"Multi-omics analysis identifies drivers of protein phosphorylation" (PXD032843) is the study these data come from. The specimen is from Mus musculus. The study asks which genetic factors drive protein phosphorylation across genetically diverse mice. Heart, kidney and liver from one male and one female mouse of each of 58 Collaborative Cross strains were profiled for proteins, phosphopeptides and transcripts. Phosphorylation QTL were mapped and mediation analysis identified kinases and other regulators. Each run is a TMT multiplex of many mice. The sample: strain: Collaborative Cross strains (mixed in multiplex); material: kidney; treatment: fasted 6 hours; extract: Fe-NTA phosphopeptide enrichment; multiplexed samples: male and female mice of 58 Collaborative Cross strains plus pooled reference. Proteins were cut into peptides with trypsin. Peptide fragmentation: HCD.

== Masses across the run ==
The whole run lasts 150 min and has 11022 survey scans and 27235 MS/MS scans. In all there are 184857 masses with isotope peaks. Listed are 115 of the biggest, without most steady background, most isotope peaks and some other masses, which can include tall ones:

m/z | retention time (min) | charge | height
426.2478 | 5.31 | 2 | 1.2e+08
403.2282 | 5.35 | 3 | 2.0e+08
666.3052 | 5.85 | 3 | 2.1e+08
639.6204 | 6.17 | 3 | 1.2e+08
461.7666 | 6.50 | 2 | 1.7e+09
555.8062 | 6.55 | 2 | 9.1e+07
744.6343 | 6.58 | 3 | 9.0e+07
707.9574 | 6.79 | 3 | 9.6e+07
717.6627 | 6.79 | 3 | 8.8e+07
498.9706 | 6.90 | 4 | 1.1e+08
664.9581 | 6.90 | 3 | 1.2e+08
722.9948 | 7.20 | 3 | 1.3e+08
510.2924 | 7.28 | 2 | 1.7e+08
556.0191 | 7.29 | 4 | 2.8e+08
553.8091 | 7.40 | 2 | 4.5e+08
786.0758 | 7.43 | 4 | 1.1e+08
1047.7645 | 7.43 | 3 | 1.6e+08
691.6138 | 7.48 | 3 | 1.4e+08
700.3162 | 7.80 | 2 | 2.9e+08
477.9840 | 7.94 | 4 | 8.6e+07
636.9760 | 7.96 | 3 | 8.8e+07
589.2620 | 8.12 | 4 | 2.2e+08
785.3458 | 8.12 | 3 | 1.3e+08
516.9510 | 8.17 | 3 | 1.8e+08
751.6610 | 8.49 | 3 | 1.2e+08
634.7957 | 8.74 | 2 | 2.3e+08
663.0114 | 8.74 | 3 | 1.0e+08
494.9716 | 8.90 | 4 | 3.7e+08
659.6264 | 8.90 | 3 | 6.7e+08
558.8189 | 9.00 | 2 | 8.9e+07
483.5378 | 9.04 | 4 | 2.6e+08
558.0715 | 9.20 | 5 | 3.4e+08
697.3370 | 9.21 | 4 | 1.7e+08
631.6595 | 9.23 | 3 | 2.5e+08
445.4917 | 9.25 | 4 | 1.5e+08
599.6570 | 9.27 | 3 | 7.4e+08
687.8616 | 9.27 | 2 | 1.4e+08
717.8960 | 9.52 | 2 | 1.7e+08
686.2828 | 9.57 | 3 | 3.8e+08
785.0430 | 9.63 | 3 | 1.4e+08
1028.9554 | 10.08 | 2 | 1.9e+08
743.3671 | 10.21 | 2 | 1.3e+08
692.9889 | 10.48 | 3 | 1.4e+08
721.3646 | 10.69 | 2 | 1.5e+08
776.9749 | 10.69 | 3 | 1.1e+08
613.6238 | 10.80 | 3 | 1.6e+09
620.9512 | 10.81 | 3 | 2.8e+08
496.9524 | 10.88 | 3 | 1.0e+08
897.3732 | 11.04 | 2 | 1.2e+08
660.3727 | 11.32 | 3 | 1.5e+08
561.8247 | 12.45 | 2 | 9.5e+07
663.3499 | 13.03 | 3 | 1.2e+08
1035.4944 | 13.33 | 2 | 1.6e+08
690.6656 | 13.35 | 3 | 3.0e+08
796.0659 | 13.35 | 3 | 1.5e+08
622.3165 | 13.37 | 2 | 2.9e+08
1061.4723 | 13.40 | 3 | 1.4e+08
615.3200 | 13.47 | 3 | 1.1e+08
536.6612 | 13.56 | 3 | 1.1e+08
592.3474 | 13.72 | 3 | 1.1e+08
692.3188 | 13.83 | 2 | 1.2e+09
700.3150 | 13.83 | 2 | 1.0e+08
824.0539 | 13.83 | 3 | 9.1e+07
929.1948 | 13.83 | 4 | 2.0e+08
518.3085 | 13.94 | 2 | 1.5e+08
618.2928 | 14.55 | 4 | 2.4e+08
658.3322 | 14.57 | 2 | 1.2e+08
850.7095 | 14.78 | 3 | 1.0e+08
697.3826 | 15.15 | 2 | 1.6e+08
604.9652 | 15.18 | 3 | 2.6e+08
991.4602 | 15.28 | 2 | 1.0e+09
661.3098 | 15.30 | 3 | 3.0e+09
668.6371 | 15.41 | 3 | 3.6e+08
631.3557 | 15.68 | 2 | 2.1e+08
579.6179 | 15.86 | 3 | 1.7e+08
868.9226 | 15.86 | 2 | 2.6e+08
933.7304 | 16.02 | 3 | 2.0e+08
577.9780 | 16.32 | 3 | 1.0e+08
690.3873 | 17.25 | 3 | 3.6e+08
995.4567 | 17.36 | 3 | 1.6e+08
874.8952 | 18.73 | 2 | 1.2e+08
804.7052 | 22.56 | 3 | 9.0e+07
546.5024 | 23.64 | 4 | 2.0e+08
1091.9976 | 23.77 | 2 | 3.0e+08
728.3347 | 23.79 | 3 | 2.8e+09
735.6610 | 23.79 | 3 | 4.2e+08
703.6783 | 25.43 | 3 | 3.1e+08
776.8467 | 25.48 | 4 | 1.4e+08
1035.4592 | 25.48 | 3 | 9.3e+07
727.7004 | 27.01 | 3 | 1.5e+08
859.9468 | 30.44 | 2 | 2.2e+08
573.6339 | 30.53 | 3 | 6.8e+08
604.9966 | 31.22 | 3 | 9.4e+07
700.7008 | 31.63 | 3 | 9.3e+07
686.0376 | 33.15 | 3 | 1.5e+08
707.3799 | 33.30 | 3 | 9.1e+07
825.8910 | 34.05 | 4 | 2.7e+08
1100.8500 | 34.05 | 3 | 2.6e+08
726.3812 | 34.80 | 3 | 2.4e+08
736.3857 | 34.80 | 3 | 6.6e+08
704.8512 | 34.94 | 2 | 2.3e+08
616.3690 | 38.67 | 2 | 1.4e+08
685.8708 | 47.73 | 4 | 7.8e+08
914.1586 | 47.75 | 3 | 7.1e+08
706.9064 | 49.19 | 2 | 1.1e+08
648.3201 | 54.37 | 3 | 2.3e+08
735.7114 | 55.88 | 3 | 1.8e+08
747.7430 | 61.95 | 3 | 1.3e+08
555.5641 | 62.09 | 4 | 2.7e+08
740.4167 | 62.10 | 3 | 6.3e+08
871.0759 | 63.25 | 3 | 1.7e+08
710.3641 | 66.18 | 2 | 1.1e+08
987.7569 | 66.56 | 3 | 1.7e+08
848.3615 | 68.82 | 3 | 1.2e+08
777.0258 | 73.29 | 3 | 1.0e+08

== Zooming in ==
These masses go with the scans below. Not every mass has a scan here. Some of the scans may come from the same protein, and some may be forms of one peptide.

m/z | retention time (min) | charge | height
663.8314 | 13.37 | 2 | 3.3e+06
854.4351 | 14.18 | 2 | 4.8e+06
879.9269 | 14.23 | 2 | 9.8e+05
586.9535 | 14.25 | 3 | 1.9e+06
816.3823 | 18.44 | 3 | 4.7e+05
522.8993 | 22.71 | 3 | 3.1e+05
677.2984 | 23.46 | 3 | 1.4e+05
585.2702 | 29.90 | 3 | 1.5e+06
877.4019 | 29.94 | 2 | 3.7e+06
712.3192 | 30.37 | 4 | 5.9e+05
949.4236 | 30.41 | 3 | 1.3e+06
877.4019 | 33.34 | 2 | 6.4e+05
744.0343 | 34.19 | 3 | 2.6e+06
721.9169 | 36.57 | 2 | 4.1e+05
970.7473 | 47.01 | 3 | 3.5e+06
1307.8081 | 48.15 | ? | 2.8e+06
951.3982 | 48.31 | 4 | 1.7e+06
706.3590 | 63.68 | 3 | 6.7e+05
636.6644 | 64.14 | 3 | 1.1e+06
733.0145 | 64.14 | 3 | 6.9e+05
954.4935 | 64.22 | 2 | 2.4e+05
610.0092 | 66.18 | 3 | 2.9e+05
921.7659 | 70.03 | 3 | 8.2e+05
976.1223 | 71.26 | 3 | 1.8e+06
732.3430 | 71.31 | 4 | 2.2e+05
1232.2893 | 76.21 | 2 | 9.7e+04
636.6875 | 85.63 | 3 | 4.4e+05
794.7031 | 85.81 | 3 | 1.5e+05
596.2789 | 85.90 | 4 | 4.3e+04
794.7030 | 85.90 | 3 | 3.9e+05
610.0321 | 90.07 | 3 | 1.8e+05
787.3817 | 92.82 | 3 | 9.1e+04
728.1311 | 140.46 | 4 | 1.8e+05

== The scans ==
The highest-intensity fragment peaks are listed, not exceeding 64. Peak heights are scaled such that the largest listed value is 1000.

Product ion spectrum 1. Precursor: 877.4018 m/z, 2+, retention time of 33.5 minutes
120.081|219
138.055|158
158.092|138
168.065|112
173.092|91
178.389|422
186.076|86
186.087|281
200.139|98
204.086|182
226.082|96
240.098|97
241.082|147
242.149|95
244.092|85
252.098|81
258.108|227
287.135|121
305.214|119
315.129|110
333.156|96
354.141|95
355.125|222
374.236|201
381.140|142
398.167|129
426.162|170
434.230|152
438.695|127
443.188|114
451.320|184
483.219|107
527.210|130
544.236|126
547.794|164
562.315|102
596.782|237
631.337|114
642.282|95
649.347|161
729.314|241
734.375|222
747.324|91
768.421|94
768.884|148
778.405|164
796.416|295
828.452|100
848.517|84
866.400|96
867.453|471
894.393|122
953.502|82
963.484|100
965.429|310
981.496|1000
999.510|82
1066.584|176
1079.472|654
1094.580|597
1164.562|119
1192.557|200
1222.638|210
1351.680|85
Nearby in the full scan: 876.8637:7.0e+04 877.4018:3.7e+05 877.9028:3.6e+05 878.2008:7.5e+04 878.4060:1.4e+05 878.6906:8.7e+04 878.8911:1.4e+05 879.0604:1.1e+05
Peaks accounted for: 120.081 = immonium F, 158.092 = int AN-CO, 173.092 = y(2)-H2O, 186.087 = int AN, 226.082 = int EN-H2O, 240.098 = int QE-H2O, 242.149 = int IQ, 244.092 = int EN, 258.108 = int QE, 287.135 = y(3)-H2O, 305.214 = cleaved tag, 315.129 = int ENA, 333.156 = int FAN, 443.188 = int QENA, 544.236 = y(5)-H2O, 562.315 = b(3)-H3PO4, 642.282 = b(3)-H2O, 649.347 = b(4)-H3PO4, 729.314 = b(4)-H2O, 747.324 = b(4), 796.416 = b(5)-H3PO4, 866.400 = a(5), 867.453 = b(6)-H3PO4, 894.393 = b(5), 965.429 = b(6), 981.496 = b(7)-H3PO4, 1079.472 = b(7), 1094.580 = b(8)-H3PO4, 1164.562 = a(8), 1192.557 = b(8), 1222.638 = b(9)-H3PO4, 1351.680 = b(10)-H3PO4
Proposed sequence: [TMTpro]-S[Phospho]STSFANIQENAT (confidence 75%); or [TMTpro]-SS[Phospho]TSFANIQENAT (confidence 20%)
The doubt is over which residue is modified.
Protein: Osteopetrosis-associated transmembrane protein 1 (Ostm1, Q8BGT0)

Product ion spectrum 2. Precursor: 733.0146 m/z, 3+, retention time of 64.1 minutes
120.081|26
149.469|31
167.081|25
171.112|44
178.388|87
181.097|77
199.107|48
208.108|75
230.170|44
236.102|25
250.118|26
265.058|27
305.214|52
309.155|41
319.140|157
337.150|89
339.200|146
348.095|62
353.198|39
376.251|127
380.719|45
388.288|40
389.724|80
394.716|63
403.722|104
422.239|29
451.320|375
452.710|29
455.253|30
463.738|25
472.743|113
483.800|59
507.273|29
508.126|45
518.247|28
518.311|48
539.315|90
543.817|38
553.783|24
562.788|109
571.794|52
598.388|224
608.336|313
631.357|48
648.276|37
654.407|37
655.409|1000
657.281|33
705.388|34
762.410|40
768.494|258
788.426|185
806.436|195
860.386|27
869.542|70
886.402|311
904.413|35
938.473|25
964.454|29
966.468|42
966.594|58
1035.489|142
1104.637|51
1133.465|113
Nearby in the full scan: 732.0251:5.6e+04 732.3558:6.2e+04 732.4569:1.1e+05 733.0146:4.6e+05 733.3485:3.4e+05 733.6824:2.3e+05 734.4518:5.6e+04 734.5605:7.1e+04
Peaks accounted for: 120.081 = immonium F, 171.112 = int LG, 181.097 = int PT-H2O, 199.107 = int PT, 265.058 = int S[Phospho]P, 305.214 = cleaved tag, 376.251 = b(1), 451.320 = y(1), 483.800 = y(6)++, 518.311 = y(7)-H3PO4++, 539.315 = b(2), 598.388 = y(2), 608.336 = b(3)-H3PO4, 655.409 = y(3), 705.388 = b(4)-H3PO4, 768.494 = y(4), 806.436 = b(5)-H3PO4, 869.542 = y(5), 886.402 = b(5)-H2O, 904.413 = b(5), 966.468 = b(6)-H3PO4, 966.594 = y(6), 1133.465 = b(7)-H3PO4
Proposed sequence: [TMTpro]-AYS[Phospho]PTC[Carbamidomethyl]S[Phospho]PTLGFK[TMTpro] (confidence 99%)
Protein: Transcription factor Gibbin (Ahdc1, Q6PAL7)

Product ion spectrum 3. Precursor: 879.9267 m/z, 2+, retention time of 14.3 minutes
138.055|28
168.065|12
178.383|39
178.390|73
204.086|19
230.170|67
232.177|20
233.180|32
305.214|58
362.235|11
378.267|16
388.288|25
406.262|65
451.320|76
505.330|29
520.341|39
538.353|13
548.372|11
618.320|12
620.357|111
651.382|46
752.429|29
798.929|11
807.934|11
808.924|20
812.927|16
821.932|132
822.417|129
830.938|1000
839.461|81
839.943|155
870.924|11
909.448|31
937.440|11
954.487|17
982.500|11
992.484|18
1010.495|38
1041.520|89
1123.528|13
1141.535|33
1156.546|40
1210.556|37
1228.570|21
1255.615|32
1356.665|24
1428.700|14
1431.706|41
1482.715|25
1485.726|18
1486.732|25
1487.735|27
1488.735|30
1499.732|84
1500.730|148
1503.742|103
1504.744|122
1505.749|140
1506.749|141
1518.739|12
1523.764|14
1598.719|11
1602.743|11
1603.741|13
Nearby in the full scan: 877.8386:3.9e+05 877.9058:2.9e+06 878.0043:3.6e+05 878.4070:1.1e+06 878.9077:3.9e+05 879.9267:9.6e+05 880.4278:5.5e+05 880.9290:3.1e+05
Peaks accounted for: 305.214 = cleaved tag, 378.267 = a(1), 406.262 = b(1), 451.320 = y(1), 505.330 = b(2), 520.341 = y(2)-H3PO4, 618.320 = y(2), 620.357 = b(3), 651.382 = y(3)-H3PO4, 752.429 = y(4)-H3PO4, 822.417 = b(5), 830.938 = precursor-H3PO4++, 839.461 = y(5)-H3PO4, 870.924 = precursor-H2O++, 909.448 = b(6), 937.440 = y(5), 954.487 = y(6)-H3PO4, 982.500 = a(7), 992.484 = b(7)-H2O, 1010.495 = b(7), 1041.520 = y(7)-H3PO4, 1123.528 = b(8)-H2O, 1141.535 = b(8), 1156.546 = y(8)-H3PO4, 1210.556 = b(9)-H3PO4, 1255.615 = y(9)-H3PO4
Proposed sequence: [TMTpro]-TVDSDSTMS[Phospho]K[TMTpro] (confidence 99%)
Protein: Amyloid beta precursor like protein 2 (Aplp2, Q06335)

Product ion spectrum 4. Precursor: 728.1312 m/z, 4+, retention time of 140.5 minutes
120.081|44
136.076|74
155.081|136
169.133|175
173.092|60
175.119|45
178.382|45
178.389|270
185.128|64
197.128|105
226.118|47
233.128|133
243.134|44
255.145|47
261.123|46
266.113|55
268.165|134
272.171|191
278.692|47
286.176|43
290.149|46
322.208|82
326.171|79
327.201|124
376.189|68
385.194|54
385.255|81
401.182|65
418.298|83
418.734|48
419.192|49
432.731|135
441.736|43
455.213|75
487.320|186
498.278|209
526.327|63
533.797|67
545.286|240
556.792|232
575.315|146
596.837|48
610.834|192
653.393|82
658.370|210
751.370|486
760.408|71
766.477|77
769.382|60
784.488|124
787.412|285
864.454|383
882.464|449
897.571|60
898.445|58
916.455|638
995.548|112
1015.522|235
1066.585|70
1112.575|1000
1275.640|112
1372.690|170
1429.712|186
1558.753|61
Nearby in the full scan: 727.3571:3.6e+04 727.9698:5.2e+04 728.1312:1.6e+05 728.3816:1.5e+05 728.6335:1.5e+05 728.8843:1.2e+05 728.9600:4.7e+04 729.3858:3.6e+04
Peaks accounted for: 136.076 = immonium Y, 155.081 = int GP, 169.133 = int PV-CO, 173.092 = int AT, 175.119 = y(1), 185.128 = int LA, 197.128 = int PV, 233.128 = int PY-CO, 243.134 = int LE, 255.145 = y(2)-NH3, 261.123 = int PY, 268.165 = int LAT-H2O, 272.171 = y(2), 286.176 = int LAT, 326.171 = int PVE, 385.255 = y(3), 418.298 = b(1), 455.213 = int PVEE, 487.320 = b(2)-H3PO4, 545.286 = y(4), 556.792 = y(9)++, 658.370 = y(5), 751.370 = b(4)-H2O, 769.382 = b(4), 784.488 = b(5)-H3PO4, 787.412 = y(6), 864.454 = b(5)-H2O, 882.464 = b(5), 897.571 = b(6)-H3PO4, 898.445 = y(7)-H2O, 916.455 = y(7), 995.548 = b(6), 1015.522 = y(8), 1066.585 = b(7), 1112.575 = y(9), 1275.640 = y(10), 1372.690 = y(11), 1429.712 = y(12), 1558.753 = y(13)
Proposed sequence: [TMTpro]-LS[Phospho]PSLLATALEGPYPVEEIC[Carbamidomethyl]LPR (confidence 99%)
Protein: Isoform 1 of Protein scribble homolog (Scrib, Q80U72-1) (or a close relative)

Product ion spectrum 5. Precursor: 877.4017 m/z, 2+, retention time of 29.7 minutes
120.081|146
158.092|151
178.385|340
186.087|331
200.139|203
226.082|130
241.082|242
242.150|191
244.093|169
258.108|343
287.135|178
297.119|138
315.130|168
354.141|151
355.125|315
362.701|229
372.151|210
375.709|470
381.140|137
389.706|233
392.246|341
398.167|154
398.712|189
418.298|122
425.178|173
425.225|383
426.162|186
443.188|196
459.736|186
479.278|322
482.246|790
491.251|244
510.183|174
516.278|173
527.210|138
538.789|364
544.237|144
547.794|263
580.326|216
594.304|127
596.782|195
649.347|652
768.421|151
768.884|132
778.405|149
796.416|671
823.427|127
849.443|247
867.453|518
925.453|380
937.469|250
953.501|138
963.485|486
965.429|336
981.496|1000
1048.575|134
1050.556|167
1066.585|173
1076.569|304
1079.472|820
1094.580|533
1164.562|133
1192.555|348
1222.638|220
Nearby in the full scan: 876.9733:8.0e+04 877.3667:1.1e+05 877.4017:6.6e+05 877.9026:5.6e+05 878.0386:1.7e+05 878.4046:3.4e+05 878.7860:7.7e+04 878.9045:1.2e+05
Peaks accounted for: 120.081 = immonium F, 287.135 = y(3)-H2O, 297.119 = int ENA-H2O, 315.130 = int ENA, 354.141 = int QEN-H2O, 372.151 = int QEN, 392.246 = b(1), 443.188 = int QENA, 479.278 = b(2), 544.237 = y(5)-H2O, 580.326 = b(3), 649.347 = b(4)-H3PO4, 796.416 = b(5)-H3PO4, 867.453 = b(6)-H3PO4, 965.429 = b(6), 981.496 = b(7)-H3PO4, 1079.472 = b(7), 1094.580 = b(8)-H3PO4, 1164.562 = a(8), 1192.555 = b(8), 1222.638 = b(9)-H3PO4
Proposed sequence: [TMTpro]-SSTS[Phospho]FANIQENAT (confidence 98%)
Protein: Osteopetrosis-associated transmembrane protein 1 (Ostm1, Q8BGT0)

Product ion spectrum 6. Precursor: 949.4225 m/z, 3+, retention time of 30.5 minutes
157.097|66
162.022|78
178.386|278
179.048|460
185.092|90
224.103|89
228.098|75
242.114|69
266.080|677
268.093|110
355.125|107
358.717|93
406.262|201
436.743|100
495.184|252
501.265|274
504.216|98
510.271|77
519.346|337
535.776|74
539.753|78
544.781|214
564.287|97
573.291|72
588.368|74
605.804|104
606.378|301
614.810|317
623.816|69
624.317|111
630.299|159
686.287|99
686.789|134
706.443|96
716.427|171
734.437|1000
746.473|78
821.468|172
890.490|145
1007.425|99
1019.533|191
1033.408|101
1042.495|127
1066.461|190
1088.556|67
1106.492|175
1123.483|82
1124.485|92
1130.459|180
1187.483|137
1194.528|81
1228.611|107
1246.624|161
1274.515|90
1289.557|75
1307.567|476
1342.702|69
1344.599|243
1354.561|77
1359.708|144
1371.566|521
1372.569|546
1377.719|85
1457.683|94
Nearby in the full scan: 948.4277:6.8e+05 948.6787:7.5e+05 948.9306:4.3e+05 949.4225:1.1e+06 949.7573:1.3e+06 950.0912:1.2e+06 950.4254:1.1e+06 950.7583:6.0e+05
Peaks accounted for: 157.097 = int PS-CO, 179.048 = y(1), 185.092 = int PS, 224.103 = int PSG-H2O, 242.114 = int PSG, 266.080 = y(2), 406.262 = b(1), 519.346 = b(2), 588.368 = b(3)-H2O, 606.378 = b(3), 686.287 = y(13)++, 686.789 = y(13)++ isotope, 706.443 = a(4), 716.427 = b(4)-H2O, 734.437 = b(4), 821.468 = b(5), 890.490 = b(6)-H3PO4, 1019.533 = b(7)-H3PO4, 1033.408 = y(9), 1066.461 = y(10)-CH4SO, 1123.483 = y(11)-CH4SO, 1124.485 = y(11)-CH4SO isotope, 1130.459 = y(10), 1187.483 = y(11), 1274.515 = y(12), 1307.567 = y(13)-CH4SO, 1344.599 = b(10)-H2O, 1371.566 = y(13), 1372.569 = y(13) isotope, 1377.719 = b(11)-H3PO4, 1457.683 = b(11)-H2O
Proposed sequence: [TMTpro]-TLSQSS[Phospho]ESGTLPSGPPGHTM[Oxidation]EVSC[Carbamidomethyl] (confidence 90%)
Protein: Protein NDRG2 (Ndrg2, Q9QYG0)

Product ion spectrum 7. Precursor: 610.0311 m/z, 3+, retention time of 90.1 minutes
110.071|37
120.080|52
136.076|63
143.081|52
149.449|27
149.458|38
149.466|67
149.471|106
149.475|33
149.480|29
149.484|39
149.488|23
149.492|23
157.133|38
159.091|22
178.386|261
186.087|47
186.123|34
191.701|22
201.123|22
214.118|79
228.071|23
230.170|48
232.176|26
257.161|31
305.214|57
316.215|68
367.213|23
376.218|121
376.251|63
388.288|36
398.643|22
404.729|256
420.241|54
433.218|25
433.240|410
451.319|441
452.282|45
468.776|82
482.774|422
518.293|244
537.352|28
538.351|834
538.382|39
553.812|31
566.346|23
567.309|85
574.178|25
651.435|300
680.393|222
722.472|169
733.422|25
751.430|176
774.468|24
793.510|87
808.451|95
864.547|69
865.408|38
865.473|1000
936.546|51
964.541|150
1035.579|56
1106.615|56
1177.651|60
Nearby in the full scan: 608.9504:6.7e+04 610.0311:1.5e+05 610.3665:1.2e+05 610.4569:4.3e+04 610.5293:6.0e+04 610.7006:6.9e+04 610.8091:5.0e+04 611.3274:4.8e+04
Peaks accounted for: 120.080 = immonium F, 143.081 = int AA, 186.087 = int AGG, 201.123 = int IS, 214.118 = int GGV, 305.214 = cleaved tag, 420.241 = b(1), 451.319 = y(1), 538.351 = y(2), 567.309 = b(2), 651.435 = y(3), 680.393 = b(3), 722.472 = y(4), 733.422 = b(4)-H2O, 751.430 = b(4), 793.510 = y(5), 808.451 = b(5), 864.547 = y(6), 865.473 = b(6), 936.546 = a(7), 964.541 = b(7), 1035.579 = b(8), 1106.615 = b(9), 1177.651 = b(10)
Proposed sequence: [TMTpro]-DFLAGGVAAAISK[TMTpro] (confidence 99%)
Protein: ADP/ATP translocase 2 (Slc25a5, P51881)

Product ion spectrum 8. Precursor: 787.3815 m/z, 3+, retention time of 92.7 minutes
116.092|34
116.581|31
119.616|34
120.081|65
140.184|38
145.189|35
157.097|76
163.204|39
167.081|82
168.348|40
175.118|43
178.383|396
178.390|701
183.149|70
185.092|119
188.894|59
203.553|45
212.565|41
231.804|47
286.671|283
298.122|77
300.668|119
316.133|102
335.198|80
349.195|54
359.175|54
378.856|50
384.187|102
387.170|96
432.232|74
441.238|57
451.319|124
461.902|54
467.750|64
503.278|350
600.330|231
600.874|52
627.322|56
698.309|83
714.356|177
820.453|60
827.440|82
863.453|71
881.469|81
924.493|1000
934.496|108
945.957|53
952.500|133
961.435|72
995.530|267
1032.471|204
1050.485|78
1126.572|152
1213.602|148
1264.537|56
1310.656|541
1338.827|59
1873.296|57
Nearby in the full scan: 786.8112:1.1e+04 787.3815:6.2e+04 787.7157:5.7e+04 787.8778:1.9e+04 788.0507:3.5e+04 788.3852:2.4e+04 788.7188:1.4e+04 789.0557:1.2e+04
Peaks accounted for: 120.081 = immonium F, 157.097 = int PS-CO, 167.081 = int PS-H2O, 175.118 = y(1), 185.092 = int PS, 298.122 = int PSM-H2O, 316.133 = int PSM, 387.170 = int APSM, 503.278 = b(2)-H3PO4, 600.330 = b(3)-H3PO4, 627.322 = y(5), 698.309 = b(3), 714.356 = y(6), 827.440 = y(7), 881.469 = b(6)-H3PO4, 924.493 = y(8), 952.500 = b(7)-H3PO4, 961.435 = b(6)-H2O, 995.530 = y(9), 1032.471 = b(7)-H2O, 1050.485 = b(7), 1126.572 = y(10), 1213.602 = y(11), 1310.656 = y(12)
Proposed sequence: [TMTpro]-ES[Phospho]PPPSAPSMAPISFGFTR (confidence 99%)
Protein: G-patch domain and KOW motifs-containing protein (Gpkow, Q56A08)

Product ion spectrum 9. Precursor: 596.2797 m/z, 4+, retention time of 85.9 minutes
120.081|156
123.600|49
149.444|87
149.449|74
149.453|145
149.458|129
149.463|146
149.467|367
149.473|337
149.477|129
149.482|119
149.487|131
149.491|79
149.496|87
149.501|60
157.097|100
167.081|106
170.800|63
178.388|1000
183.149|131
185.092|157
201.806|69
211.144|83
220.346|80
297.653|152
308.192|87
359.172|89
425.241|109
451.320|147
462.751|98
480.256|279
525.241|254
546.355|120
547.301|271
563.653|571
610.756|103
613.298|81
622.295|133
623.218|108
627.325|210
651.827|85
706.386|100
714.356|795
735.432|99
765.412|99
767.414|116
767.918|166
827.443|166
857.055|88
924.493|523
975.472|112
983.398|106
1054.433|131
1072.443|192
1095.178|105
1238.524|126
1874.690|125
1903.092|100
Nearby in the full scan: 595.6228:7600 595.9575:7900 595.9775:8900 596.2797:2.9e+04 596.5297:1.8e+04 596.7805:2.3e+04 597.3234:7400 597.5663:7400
Relative to scan 8, the neutral mass is about 21.97 Da heavier. Recurring here: that scan's y(5), y(6), y(7) and y(8). Shifted by that mass: that scan's b(7) to 1072.443 (b(10) here).
Peaks accounted for: 120.081 = immonium F, 462.751 = y(8)++, 480.256 = y(4), 525.241 = b(5)-H3PO4, 622.295 = b(6)-H3PO4, 623.218 = b(5), 627.325 = y(5), 714.356 = y(6), 827.443 = y(7), 924.493 = y(8), 983.398 = b(9)-H2O, 1054.433 = b(10)-H2O, 1072.443 = b(10), 1238.524 = b(12)-H2O
Proposed sequence: [Acetyl]-AGRES[Phospho]PPPSAPSMAPISFGFTR (confidence 90%)
Protein: G-patch domain and KOW motifs-containing protein (Gpkow, Q56A08)

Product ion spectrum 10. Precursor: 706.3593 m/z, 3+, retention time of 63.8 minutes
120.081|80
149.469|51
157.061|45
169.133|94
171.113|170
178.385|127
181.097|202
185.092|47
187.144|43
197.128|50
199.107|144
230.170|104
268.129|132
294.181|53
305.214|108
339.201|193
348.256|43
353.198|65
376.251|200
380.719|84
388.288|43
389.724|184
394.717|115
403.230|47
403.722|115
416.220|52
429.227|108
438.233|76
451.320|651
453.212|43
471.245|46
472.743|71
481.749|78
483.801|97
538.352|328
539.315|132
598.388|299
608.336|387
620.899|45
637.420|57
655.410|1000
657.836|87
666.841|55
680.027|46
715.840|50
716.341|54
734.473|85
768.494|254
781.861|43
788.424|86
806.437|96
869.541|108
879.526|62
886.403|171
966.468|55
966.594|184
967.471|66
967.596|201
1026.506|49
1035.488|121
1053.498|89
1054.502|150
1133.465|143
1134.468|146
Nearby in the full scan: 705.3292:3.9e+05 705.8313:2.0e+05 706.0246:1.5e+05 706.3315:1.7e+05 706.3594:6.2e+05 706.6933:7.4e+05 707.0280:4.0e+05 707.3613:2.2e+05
Against scan 2, this peptide measures about 79.97 Da lighter. The peaks in common include scan 2's b(2), y(1), y(2), y(3), y(4), y(5), y(6) and y(6)++.
Peaks accounted for: 120.081 = immonium F, 171.113 = int LG, 181.097 = int PT-H2O, 185.092 = int SP, 199.107 = int PT, 305.214 = cleaved tag, 348.256 = a(1), 376.251 = b(1), 451.320 = y(1), 483.801 = y(6)++, 539.315 = b(2), 598.388 = y(2), 608.336 = b(3)-H3PO4, 655.410 = y(3), 768.494 = y(4), 806.437 = b(5)-H3PO4, 869.541 = y(5), 886.403 = b(5)-H2O, 966.468 = b(6)-H3PO4, 966.594 = y(6), 967.471 = b(6)-H3PO4 isotope, 967.596 = y(6) isotope, 1053.498 = b(7)-H3PO4, 1133.465 = b(7)-H2O, 1134.468 = b(7)-H2O isotope
Proposed sequence: [TMTpro]-AYS[Phospho]PTC[Carbamidomethyl]SPTLGFK[TMTpro] (confidence 99%)
Protein: Transcription factor Gibbin (Ahdc1, Q6PAL7)

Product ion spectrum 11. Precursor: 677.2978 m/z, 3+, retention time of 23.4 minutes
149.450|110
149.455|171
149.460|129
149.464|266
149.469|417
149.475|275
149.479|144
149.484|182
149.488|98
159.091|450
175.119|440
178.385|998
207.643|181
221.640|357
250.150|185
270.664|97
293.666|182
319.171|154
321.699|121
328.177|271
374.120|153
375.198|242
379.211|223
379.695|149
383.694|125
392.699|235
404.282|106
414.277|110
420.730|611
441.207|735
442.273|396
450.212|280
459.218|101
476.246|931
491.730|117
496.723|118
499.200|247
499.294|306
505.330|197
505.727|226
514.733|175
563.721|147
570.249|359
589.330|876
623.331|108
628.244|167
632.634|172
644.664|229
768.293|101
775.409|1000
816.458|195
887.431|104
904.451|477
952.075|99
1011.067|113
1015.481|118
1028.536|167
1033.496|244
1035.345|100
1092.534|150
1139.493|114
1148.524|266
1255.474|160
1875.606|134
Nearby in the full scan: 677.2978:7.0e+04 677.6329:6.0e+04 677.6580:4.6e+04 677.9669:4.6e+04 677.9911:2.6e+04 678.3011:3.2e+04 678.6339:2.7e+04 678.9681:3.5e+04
Peaks accounted for: 159.091 = immonium W, 175.119 = y(1), 221.640 = b(1)++, 250.150 = b(2)++, 293.666 = b(3)++, 328.177 = b(4)-H3PO4++, 374.120 = int EDE, 375.198 = y(3), 379.695 = y(6)-NH3++, 392.699 = b(5)-H3PO4++, 414.277 = a(1), 442.273 = b(1), 450.212 = b(6)-H3PO4++, 459.218 = y(4)-NH3, 476.246 = y(4), 499.200 = b(6)++, 499.294 = b(2), 514.733 = b(7)-H3PO4++, 563.721 = b(7)++, 589.330 = y(5), 628.244 = b(8)++, 775.409 = y(6), 887.431 = y(7)-NH3, 904.451 = y(7), 1015.481 = y(8)-H2O, 1033.496 = y(8), 1148.524 = y(9), 1255.474 = b(8)
Proposed sequence: [TMTpro]-HGSS[Phospho]EDEEWLTAER (confidence 90%); or [TMTpro]-HGS[Phospho]SEDEEWLTAER (confidence 10%)
The doubt is over which residue is modified.
Protein: Ubiquitin carboxyl-terminal hydrolase 9X (Usp9x, P70398)

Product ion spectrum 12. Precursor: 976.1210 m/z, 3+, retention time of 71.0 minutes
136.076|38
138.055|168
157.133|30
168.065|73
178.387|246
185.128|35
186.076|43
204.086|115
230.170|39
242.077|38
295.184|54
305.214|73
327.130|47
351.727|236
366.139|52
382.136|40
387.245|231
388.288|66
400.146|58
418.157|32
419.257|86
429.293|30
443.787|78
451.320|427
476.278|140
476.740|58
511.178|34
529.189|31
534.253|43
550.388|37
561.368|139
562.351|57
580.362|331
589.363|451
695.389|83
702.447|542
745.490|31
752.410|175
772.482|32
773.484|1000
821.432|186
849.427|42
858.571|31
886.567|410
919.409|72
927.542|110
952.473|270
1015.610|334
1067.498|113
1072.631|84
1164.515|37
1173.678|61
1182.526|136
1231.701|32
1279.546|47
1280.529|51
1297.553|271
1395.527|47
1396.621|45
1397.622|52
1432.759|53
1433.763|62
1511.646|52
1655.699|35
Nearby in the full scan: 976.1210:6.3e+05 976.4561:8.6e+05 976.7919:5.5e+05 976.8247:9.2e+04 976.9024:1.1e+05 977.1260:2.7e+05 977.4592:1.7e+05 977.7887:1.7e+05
Peaks accounted for: 157.133 = int LA-CO, 185.128 = int LA, 305.214 = cleaved tag, 419.257 = b(1), 451.320 = y(1), 476.278 = b(2), 476.740 = y(6)-H3PO4++, 534.253 = y(7)-H3PO4++, 561.368 = a(3), 562.351 = y(2)-H2O, 580.362 = y(2), 589.363 = b(3), 695.389 = y(3), 702.447 = b(4), 745.490 = a(5), 752.410 = y(4), 773.484 = b(5), 821.432 = y(5)-H3PO4, 858.571 = a(6), 886.567 = b(6), 919.409 = y(5), 952.473 = y(6)-H3PO4, 1015.610 = b(7), 1067.498 = y(7)-H3PO4, 1072.631 = b(8), 1173.678 = b(9), 1182.526 = y(8)-H3PO4, 1297.553 = y(9)-H3PO4, 1395.527 = y(9), 1396.621 = y(10)-H3PO4, 1397.622 = y(10)-H3PO4 isotope, 1432.759 = b(12), 1433.763 = b(12) isotope, 1511.646 = y(11)-H3PO4, 1655.699 = y(13)-H3PO4
Proposed sequence: [TMTpro]-NGILAIEGTGSDVDDDMS[Phospho]GDEK[TMTpro] (confidence 99%)
Protein: Ubiquitin carboxyl-terminal hydrolase 9X (Usp9x, P70398)

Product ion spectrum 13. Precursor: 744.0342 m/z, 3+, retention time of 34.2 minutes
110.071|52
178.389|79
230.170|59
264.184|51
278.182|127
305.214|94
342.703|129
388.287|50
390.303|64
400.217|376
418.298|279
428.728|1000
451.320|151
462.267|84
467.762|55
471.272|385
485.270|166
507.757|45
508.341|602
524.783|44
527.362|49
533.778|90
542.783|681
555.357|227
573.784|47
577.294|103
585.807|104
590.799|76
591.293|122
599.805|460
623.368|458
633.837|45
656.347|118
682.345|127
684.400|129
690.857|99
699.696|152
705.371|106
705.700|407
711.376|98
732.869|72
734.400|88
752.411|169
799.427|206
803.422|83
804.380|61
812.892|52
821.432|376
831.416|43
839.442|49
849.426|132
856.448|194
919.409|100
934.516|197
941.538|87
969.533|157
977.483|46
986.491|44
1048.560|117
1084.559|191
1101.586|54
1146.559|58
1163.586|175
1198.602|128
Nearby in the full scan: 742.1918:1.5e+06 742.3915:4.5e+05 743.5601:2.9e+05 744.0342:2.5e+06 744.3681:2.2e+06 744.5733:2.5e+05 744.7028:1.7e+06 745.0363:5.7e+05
Peaks accounted for: 110.071 = immonium H, 278.182 = b(2)++, 305.214 = cleaved tag, 342.703 = b(3)++, 390.303 = a(1), 400.217 = b(4)++, 418.298 = b(1), 428.728 = b(5)++, 451.320 = y(1), 467.762 = y(6)-H3PO4++, 485.270 = b(6)++, 508.341 = y(2), 524.783 = y(7)-H3PO4++, 527.362 = a(2), 533.778 = b(7)-H2O++, 542.783 = b(7)++, 555.357 = b(2), 590.799 = b(8)-H2O++, 591.293 = b(8)-NH3++, 599.805 = b(8)++, 623.368 = y(3), 656.347 = b(9)++, 684.400 = b(3), 690.857 = b(10)-H3PO4++, 711.376 = precursor-H3PO4+++, 734.400 = y(4)-H2O, 752.411 = y(4), 799.427 = b(4), 812.892 = b(12)-H3PO4++, 821.432 = y(5)-H3PO4, 856.448 = b(5), 919.409 = y(5), 934.516 = y(6)-H3PO4, 941.538 = a(6), 969.533 = b(6), 1048.560 = y(7)-H3PO4, 1084.559 = b(7), 1163.586 = y(8)-H3PO4, 1198.602 = b(8)
Proposed sequence: [TMTpro]-LHEDGIDNLS[Phospho]EDGK[TMTpro] (confidence 99%)
Protein: tRNA pseudouridine synthase Pus10 (Pus10, Q9D3U0)

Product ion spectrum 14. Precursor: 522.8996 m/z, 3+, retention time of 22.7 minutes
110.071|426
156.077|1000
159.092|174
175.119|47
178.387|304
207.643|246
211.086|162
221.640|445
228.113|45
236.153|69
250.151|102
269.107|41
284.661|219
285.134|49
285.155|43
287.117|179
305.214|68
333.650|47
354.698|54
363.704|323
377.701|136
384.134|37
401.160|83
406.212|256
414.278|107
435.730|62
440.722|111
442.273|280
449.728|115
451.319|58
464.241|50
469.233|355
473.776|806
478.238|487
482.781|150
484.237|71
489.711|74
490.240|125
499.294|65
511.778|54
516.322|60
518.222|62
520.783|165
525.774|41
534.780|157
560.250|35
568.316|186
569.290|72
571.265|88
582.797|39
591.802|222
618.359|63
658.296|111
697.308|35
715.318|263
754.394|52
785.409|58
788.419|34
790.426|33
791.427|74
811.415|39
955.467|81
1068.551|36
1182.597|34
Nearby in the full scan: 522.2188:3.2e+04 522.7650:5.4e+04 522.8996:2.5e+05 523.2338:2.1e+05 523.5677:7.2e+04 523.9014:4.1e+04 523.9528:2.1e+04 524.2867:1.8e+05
Peaks accounted for: 110.071 = immonium H, 156.077 = y(1), 159.092 = immonium W, 221.640 = b(1)++, 250.151 = b(2)++, 269.107 = y(2)-H2O, 284.661 = b(3)-H3PO4++, 285.155 = int GLN, 287.117 = y(2), 305.214 = cleaved tag, 333.650 = b(3)++, 377.701 = b(4)-H3PO4++, 384.134 = y(3)-NH3, 401.160 = y(3), 406.212 = b(5)-H3PO4++, 414.278 = a(1), 442.273 = b(1), 449.728 = b(6)-H3PO4++, 478.238 = b(7)-H3PO4++, 489.711 = b(6)-H2O++, 490.240 = precursor-H3PO4+++, 499.294 = b(2), 518.222 = b(7)-H2O++, 534.780 = b(8)-H3PO4++, 568.316 = b(3)-H3PO4, 571.265 = y(5), 591.802 = b(9)-H3PO4++, 658.296 = y(6), 697.308 = y(7)-H2O, 715.318 = y(7), 754.394 = b(4)-H3PO4, 811.415 = b(5)-H3PO4, 955.467 = b(7)-H3PO4, 1068.551 = b(8)-H3PO4, 1182.597 = b(9)-H3PO4
Proposed sequence: [TMTpro]-HGS[Phospho]WGSGLNMH (confidence 99%)
Protein: S-methylmethionine--homocysteine S-methyltransferase BHMT2 (Bhmt2, Q91WS4)

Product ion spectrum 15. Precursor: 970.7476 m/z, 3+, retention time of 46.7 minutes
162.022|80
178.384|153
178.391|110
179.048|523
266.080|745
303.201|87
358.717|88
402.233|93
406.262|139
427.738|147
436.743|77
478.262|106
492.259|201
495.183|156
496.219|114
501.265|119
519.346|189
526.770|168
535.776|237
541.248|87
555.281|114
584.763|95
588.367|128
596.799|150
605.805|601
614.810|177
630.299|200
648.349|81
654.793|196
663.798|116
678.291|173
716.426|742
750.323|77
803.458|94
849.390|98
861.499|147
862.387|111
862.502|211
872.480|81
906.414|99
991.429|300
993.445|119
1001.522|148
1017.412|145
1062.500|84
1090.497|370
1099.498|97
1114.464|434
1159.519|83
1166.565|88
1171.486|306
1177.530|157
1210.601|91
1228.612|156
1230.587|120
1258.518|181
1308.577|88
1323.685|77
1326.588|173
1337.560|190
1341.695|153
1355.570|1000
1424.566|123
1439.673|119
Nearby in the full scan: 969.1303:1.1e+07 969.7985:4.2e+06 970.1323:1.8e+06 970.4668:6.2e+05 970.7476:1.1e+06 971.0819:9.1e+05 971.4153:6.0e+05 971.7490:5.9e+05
Compared with scan 6, the neutral mass is about 63.98 Da heavier. Recurring here: scan 6's b(1), b(2), y(1) and y(2).
Peaks accounted for: 179.048 = y(1), 266.080 = y(2), 406.262 = b(1), 519.346 = b(2), 588.367 = b(3)-H3PO4, 678.291 = y(13)++, 716.426 = b(4)-H3PO4, 803.458 = b(5)-H3PO4, 1017.412 = y(9), 1099.498 = b(7)-H3PO4, 1114.464 = y(10), 1171.486 = y(11), 1258.518 = y(12), 1337.560 = y(13)-H2O, 1355.570 = y(13), 1424.566 = b(10)-H2O
Proposed sequence: [TMTpro]-TLS[Phospho]QSS[Phospho]ESGTLPSGPPGHTMEVSC[Carbamidomethyl] (confidence 70%); or [TMTpro]-TLS[Phospho]QSSES[Phospho]GTLPSGPPGHTMEVSC[Carbamidomethyl] (confidence 20%)
The doubt is over which residue is modified.
Protein: Protein NDRG2 (Ndrg2, Q9QYG0)

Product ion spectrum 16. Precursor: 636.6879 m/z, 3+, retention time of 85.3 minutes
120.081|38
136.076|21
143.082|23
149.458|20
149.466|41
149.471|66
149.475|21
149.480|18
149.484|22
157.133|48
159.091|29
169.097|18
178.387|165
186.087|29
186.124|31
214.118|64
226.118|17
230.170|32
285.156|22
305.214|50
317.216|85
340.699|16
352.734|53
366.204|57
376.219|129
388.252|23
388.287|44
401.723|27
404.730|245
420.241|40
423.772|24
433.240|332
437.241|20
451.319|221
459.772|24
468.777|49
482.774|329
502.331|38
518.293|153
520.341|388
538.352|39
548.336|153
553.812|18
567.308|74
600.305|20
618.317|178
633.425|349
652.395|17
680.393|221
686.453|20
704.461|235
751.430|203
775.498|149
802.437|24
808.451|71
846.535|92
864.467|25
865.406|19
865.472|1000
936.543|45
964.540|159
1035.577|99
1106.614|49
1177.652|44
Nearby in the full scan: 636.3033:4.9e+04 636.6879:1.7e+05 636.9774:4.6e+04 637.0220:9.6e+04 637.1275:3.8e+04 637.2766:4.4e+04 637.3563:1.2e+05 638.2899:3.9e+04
Relative to scan 7, the neutral mass is about 79.97 Da heavier. Shared peaks include scan 7's b(4), b(5), b(6), b(7), b(8), b(9), b(10) and y(1). Moved by the same mass: scan 7's y(2) to 618.317, y(4) to 802.437.
Peaks accounted for: 120.081 = immonium F, 143.082 = int AA, 186.087 = int AGG, 214.118 = int GGV, 285.156 = int AGGV, 305.214 = cleaved tag, 317.216 = y(3)-H3PO4++, 352.734 = y(4)-H3PO4++, 366.204 = y(3)++, 388.252 = y(5)-H3PO4++, 401.723 = y(4)++, 420.241 = b(1), 423.772 = y(6)-H3PO4++, 437.241 = y(5)++, 451.319 = y(1), 520.341 = y(2)-H3PO4, 567.308 = b(2), 600.305 = y(2)-H2O, 618.317 = y(2), 633.425 = y(3)-H3PO4, 652.395 = a(3), 680.393 = b(3), 704.461 = y(4)-H3PO4, 751.430 = b(4), 775.498 = y(5)-H3PO4, 802.437 = y(4), 808.451 = b(5), 846.535 = y(6)-H3PO4, 865.472 = b(6), 936.543 = a(7), 964.540 = b(7), 1035.577 = b(8), 1106.614 = b(9), 1177.652 = b(10)
Proposed sequence: [TMTpro]-DFLAGGVAAAIS[Phospho]K[TMTpro] (confidence 99%)
Protein: ADP/ATP translocase 2 (Slc25a5, P51881)

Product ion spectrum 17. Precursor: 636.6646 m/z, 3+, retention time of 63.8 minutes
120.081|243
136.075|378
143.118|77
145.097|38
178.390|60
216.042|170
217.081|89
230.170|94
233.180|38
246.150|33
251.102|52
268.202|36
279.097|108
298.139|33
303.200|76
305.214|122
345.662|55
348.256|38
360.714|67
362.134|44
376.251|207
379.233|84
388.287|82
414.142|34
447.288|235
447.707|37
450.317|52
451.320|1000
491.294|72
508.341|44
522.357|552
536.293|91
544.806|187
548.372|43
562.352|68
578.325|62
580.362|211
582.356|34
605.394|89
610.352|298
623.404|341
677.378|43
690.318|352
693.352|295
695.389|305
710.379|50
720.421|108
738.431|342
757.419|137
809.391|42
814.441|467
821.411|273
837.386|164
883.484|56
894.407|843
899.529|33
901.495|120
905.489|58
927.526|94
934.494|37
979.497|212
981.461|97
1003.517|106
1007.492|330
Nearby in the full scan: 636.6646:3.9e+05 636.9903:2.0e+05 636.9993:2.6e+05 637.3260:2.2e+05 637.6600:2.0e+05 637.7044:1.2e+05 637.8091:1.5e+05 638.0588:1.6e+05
Peaks accounted for: 120.081 = immonium F, 136.075 = immonium Y, 216.042 = immonium Y(ph), 217.081 = int DT, 251.102 = int YD-CO, 279.097 = int YD, 303.200 = y(3)-H2O++, 305.214 = cleaved tag, 348.256 = a(1), 360.714 = y(4)-H2O++, 376.251 = b(1), 447.288 = b(2), 451.320 = y(1), 522.357 = y(2), 605.394 = y(3)-H2O, 623.404 = y(3), 690.318 = b(3), 720.421 = y(4)-H2O, 738.431 = y(4), 809.391 = a(4), 837.386 = b(4), 883.484 = y(5)-H2O, 894.407 = b(5), 901.495 = y(5), 979.497 = a(6), 1007.492 = b(6)
Proposed sequence: [TMTpro]-AAY[Phospho]FGIYDTAK[TMTpro] (confidence 99%)
Protein: ADP/ATP translocase 2 (Slc25a5, P51881)

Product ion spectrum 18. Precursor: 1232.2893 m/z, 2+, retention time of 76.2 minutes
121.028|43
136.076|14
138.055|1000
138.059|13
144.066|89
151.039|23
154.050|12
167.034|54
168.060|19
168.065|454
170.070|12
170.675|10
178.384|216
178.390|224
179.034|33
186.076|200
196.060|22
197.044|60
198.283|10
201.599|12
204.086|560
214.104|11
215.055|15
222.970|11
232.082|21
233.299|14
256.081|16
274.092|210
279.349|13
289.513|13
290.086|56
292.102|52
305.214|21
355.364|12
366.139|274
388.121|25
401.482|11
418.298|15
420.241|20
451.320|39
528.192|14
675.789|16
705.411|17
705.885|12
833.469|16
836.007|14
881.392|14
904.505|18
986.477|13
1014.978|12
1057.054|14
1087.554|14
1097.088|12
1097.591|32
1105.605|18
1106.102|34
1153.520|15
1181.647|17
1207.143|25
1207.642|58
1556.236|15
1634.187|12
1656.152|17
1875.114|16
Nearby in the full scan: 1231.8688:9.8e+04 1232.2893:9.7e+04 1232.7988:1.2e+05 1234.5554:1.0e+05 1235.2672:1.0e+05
Peaks accounted for: no assignments
Proposed sequence: no peptide assigned

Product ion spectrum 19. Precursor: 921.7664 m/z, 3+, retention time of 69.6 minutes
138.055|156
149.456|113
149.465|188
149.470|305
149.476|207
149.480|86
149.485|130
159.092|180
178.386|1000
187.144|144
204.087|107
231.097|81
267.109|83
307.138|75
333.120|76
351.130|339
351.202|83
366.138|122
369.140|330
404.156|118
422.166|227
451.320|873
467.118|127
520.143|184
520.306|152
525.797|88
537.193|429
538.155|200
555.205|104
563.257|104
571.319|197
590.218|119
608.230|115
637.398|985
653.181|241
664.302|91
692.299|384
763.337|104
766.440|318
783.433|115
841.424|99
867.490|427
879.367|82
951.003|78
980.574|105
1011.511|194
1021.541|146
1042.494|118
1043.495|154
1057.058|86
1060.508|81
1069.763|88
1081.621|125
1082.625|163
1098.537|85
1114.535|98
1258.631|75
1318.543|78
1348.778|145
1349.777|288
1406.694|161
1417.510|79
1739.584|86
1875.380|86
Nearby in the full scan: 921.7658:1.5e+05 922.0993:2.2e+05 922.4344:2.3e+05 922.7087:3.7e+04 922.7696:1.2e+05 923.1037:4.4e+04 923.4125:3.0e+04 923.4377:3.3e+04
Peaks accounted for: no assignments
Proposed sequence: no peptide assigned

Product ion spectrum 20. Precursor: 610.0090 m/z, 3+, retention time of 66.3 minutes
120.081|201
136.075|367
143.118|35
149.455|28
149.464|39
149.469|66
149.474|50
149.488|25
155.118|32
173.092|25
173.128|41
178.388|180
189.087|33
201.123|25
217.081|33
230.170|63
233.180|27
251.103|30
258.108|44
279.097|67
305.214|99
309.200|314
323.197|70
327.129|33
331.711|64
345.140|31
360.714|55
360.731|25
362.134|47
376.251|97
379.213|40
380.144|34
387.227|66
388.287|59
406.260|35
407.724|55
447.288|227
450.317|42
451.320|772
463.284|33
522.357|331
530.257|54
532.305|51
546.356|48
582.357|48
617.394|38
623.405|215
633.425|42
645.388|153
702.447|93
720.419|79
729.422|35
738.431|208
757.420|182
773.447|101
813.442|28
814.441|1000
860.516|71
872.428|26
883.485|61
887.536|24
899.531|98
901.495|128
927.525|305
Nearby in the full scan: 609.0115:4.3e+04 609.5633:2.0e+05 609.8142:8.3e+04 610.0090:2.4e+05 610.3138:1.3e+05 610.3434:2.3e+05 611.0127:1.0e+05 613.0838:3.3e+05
Against scan 17, the neutral mass is about 79.97 Da lighter. The peaks in common include that scan's b(1), b(2), y(1), y(2), y(3), y(4) and y(5). Shifted by that mass: that scan's b(4) to 757.420, b(5) to 814.441, b(6) to 927.525.
Peaks accounted for: 120.081 = immonium F, 136.075 = immonium Y, 173.092 = int TA, 189.087 = int DT-CO, 217.081 = int DT, 251.103 = int YD-CO, 279.097 = int YD, 305.214 = cleaved tag, 360.714 = y(4)-H2O++, 362.134 = int YDT-H2O, 376.251 = b(1), 380.144 = int YDT, 447.288 = b(2), 451.320 = y(1), 522.357 = y(2), 582.357 = a(3), 623.405 = y(3), 720.419 = y(4)-H2O, 729.422 = a(4), 738.431 = y(4), 757.420 = b(4), 814.441 = b(5), 883.485 = y(5)-H2O, 899.531 = a(6), 901.495 = y(5), 927.525 = b(6)
Proposed sequence: [TMTpro]-AAYFGIYDTAK[TMTpro] (confidence 99%)
Protein: ADP/ATP translocase 2 (Slc25a5, P51881)

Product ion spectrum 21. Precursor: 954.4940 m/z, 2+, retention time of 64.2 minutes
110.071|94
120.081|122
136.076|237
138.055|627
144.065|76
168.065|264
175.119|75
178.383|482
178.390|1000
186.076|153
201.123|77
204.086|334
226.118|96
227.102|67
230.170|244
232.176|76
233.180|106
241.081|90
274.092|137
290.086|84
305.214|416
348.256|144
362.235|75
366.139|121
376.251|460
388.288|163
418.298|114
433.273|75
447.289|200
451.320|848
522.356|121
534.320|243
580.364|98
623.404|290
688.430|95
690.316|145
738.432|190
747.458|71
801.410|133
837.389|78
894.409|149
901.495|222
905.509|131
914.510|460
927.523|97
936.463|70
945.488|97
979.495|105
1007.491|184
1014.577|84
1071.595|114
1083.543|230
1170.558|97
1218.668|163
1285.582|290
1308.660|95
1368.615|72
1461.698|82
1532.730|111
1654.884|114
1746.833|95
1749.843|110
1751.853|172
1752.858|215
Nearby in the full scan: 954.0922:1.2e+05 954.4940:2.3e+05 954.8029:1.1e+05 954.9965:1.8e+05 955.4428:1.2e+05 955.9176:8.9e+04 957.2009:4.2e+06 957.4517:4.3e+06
The same neutral mass as scan 17, in a different charge state and at about the same time. Recurring here: scan 17's b(4), b(5), b(6), y(1), y(2), y(3), y(4) and y(5).
Peaks accounted for: 120.081 = immonium F, 136.076 = immonium Y, 305.214 = cleaved tag, 348.256 = a(1), 376.251 = b(1), 447.289 = b(2), 451.320 = y(1), 522.356 = y(2), 623.404 = y(3), 690.316 = b(3), 738.432 = y(4), 837.389 = b(4), 894.409 = b(5), 901.495 = y(5), 905.509 = precursor-H3PO4++, 945.488 = precursor-H2O++, 979.495 = a(6), 1007.491 = b(6), 1014.577 = y(6), 1071.595 = y(7), 1170.558 = b(7), 1218.668 = y(8), 1285.582 = b(8), 1368.615 = b(9)-H2O, 1461.698 = y(9), 1532.730 = y(10)
Proposed sequence: [TMTpro]-AAY[Phospho]FGIYDTAK[TMTpro] (confidence 99%)
Protein: ADP/ATP translocase 2 (Slc25a5, P51881)

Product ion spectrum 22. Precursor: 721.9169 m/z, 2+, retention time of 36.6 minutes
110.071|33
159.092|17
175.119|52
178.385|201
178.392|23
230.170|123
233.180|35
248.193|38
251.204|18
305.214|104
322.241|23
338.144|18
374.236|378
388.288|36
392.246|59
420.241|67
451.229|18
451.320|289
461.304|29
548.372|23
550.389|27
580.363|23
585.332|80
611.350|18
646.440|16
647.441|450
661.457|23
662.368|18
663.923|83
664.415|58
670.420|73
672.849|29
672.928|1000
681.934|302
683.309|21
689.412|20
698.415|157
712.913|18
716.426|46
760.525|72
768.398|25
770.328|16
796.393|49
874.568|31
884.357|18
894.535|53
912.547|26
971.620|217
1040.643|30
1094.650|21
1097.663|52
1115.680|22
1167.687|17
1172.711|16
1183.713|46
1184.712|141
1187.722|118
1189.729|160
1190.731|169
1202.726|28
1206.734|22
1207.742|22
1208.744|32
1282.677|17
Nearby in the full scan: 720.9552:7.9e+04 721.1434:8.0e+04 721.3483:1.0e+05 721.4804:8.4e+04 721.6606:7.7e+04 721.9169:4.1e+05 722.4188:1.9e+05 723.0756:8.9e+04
Peaks accounted for: 305.214 = cleaved tag, 451.320 = y(1), 550.389 = y(2), 585.332 = b(3)-H3PO4, 647.441 = y(3), 672.928 = precursor-H3PO4++, 683.309 = b(3), 698.415 = b(4)-H3PO4, 712.913 = precursor-H2O++, 760.525 = y(4), 768.398 = a(4), 796.393 = b(4), 874.568 = y(5), 894.535 = b(6)-H3PO4, 971.620 = y(6)
Proposed sequence: [TMTpro]-S[Phospho]PNLPVK[TMTpro] (confidence 98%)
Protein: Terminal uridylyltransferase 4 (Tut4, B2RX14)

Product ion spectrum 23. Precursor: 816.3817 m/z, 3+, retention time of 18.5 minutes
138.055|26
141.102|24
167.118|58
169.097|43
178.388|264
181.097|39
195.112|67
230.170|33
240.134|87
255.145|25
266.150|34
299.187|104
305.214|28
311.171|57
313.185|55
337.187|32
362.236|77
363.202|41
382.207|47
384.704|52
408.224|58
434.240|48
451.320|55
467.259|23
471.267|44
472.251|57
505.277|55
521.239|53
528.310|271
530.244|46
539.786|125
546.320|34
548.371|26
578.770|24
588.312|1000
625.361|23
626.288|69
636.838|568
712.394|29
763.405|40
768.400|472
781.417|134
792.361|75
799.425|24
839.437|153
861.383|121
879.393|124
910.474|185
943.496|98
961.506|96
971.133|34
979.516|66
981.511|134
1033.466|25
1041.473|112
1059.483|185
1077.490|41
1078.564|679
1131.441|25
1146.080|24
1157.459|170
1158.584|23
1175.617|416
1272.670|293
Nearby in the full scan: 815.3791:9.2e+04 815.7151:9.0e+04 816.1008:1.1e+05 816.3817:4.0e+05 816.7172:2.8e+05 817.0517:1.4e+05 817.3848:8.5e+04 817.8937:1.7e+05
Peaks accounted for: 141.102 = int PA-CO, 167.118 = int PP-CO, 169.097 = int PA, 195.112 = int PP, 240.134 = int PAA, 255.145 = y(2)-NH3, 266.150 = int PPA, 305.214 = cleaved tag, 311.171 = int PAAA, 337.187 = int PPAA, 362.236 = b(1), 363.202 = int PPPA, 384.704 = y(7)++, 408.224 = int PPAAA, 434.240 = int PPPAA, 471.267 = y(4), 505.277 = int PPPAAA, 528.310 = b(3)-H3PO4, 539.786 = y(11)++, 588.312 = y(12)++, 625.361 = b(4)-H3PO4, 626.288 = b(3), 636.838 = y(13)++, 712.394 = b(5)-H3PO4, 768.400 = y(7), 792.361 = b(5)-H2O, 839.437 = y(8), 879.393 = b(6)-H3PO4, 910.474 = y(9), 981.511 = y(10), 1077.490 = b(8)-H3PO4, 1078.564 = y(11), 1157.459 = b(8)-H2O, 1158.584 = y(12)-NH3, 1175.617 = y(12), 1272.670 = y(13)
Proposed sequence: [TMTpro]-GPS[Phospho]PSS[Phospho]PTPPPAAAPAEQAPR (confidence 80%); or [TMTpro]-GPS[Phospho]PSSPT[Phospho]PPPAAAPAEQAPR (confidence 10%); or [TMTpro]-GPS[Phospho]PS[Phospho]SPTPPPAAAPAEQAPR (confidence 10%)
The doubt is over which residue is modified.
Protein: Glucocorticoid-induced transcript 1 protein (Glcci1, Q8K3I9)

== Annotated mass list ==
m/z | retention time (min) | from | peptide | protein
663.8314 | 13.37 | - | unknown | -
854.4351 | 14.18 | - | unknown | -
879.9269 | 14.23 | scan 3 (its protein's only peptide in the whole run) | [TMTpro]-TVDSDSTMS[Phospho]K[TMTpro] | Aplp2 (rests on one peptide)
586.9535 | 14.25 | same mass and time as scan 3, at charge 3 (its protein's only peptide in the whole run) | [TMTpro]-TVDSDSTMS[Phospho]K[TMTpro] | Aplp2 (rests on one peptide)
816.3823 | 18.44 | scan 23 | [TMTpro]-GPS[Phospho]PSS[Phospho]PTPPPAAAPAEQAPR (site uncertain) | Glcci1
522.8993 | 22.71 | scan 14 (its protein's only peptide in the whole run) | [TMTpro]-HGS[Phospho]WGSGLNMH | Bhmt2 (rests on one peptide)
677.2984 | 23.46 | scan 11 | [TMTpro]-HGSS[Phospho]EDEEWLTAER (site uncertain) | Usp9x
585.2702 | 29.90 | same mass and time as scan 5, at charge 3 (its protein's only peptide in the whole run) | [TMTpro]-SSTS[Phospho]FANIQENAT | Ostm1 (rests on one peptide)
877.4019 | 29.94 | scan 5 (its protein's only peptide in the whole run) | [TMTpro]-SSTS[Phospho]FANIQENAT | Ostm1 (rests on one peptide)
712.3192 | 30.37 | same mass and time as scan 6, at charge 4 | [TMTpro]-TLSQSS[Phospho]ESGTLPSGPPGHTM[Oxidation]EVSC[Carbamidomethyl] | Ndrg2
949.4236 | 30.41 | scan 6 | [TMTpro]-TLSQSS[Phospho]ESGTLPSGPPGHTM[Oxidation]EVSC[Carbamidomethyl] | Ndrg2
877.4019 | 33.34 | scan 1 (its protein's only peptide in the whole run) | [TMTpro]-S[Phospho]STSFANIQENAT (site uncertain) | Ostm1 (rests on one peptide)
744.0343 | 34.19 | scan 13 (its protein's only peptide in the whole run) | [TMTpro]-LHEDGIDNLS[Phospho]EDGK[TMTpro] | Pus10 (rests on one peptide)
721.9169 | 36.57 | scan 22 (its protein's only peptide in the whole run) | [TMTpro]-S[Phospho]PNLPVK[TMTpro] | Tut4 (rests on one peptide)
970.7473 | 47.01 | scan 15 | [TMTpro]-TLS[Phospho]QSS[Phospho]ESGTLPSGPPGHTMEVSC[Carbamidomethyl] (site uncertain) | Ndrg2
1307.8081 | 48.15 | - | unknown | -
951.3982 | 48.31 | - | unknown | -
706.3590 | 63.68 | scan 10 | [TMTpro]-AYS[Phospho]PTC[Carbamidomethyl]SPTLGFK[TMTpro] | Ahdc1
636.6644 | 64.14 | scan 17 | [TMTpro]-AAY[Phospho]FGIYDTAK[TMTpro] | Slc25a5
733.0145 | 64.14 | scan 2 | [TMTpro]-AYS[Phospho]PTC[Carbamidomethyl]S[Phospho]PTLGFK[TMTpro] | Ahdc1
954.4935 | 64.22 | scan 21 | [TMTpro]-AAY[Phospho]FGIYDTAK[TMTpro] | Slc25a5
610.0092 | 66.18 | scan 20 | [TMTpro]-AAYFGIYDTAK[TMTpro] | Slc25a5
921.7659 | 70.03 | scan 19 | unknown | -
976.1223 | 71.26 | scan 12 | [TMTpro]-NGILAIEGTGSDVDDDMS[Phospho]GDEK[TMTpro] | Usp9x
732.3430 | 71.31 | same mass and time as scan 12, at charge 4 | [TMTpro]-NGILAIEGTGSDVDDDMS[Phospho]GDEK[TMTpro] | Usp9x
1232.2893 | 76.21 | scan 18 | unknown | -
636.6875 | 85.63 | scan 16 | [TMTpro]-DFLAGGVAAAIS[Phospho]K[TMTpro] | Slc25a5
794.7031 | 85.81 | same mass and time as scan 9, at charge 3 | [Acetyl]-AGRES[Phospho]PPPSAPSMAPISFGFTR | Gpkow
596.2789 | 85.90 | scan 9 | [Acetyl]-AGRES[Phospho]PPPSAPSMAPISFGFTR | Gpkow
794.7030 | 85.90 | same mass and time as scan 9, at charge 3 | [Acetyl]-AGRES[Phospho]PPPSAPSMAPISFGFTR | Gpkow
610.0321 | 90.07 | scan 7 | [TMTpro]-DFLAGGVAAAISK[TMTpro] | Slc25a5
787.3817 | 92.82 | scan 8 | [TMTpro]-ES[Phospho]PPPSAPSMAPISFGFTR | Gpkow
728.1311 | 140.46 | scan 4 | [TMTpro]-LS[Phospho]PSLLATALEGPYPVEEIC[Carbamidomethyl]LPR | Scrib (or a close relative)

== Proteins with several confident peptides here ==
- Scans 7, 16, 17, 20 and 21: 2 peptides of ADP/ATP translocase 2 (Slc25a5, P51881). These scans cover residues 11-23 and 189-199 of its 298 residues.
- Scans 8 and 9: 2 peptides of G-patch domain and KOW motifs-containing protein (Gpkow, Q56A08). These scans cover residues 2-23 of its 488 residues.
- Scans 11 and 12: 2 peptides of Ubiquitin carboxyl-terminal hydrolase 9X (Usp9x, P70398). These scans cover residues 372-385 and 1583-1604 of its 2559 residues.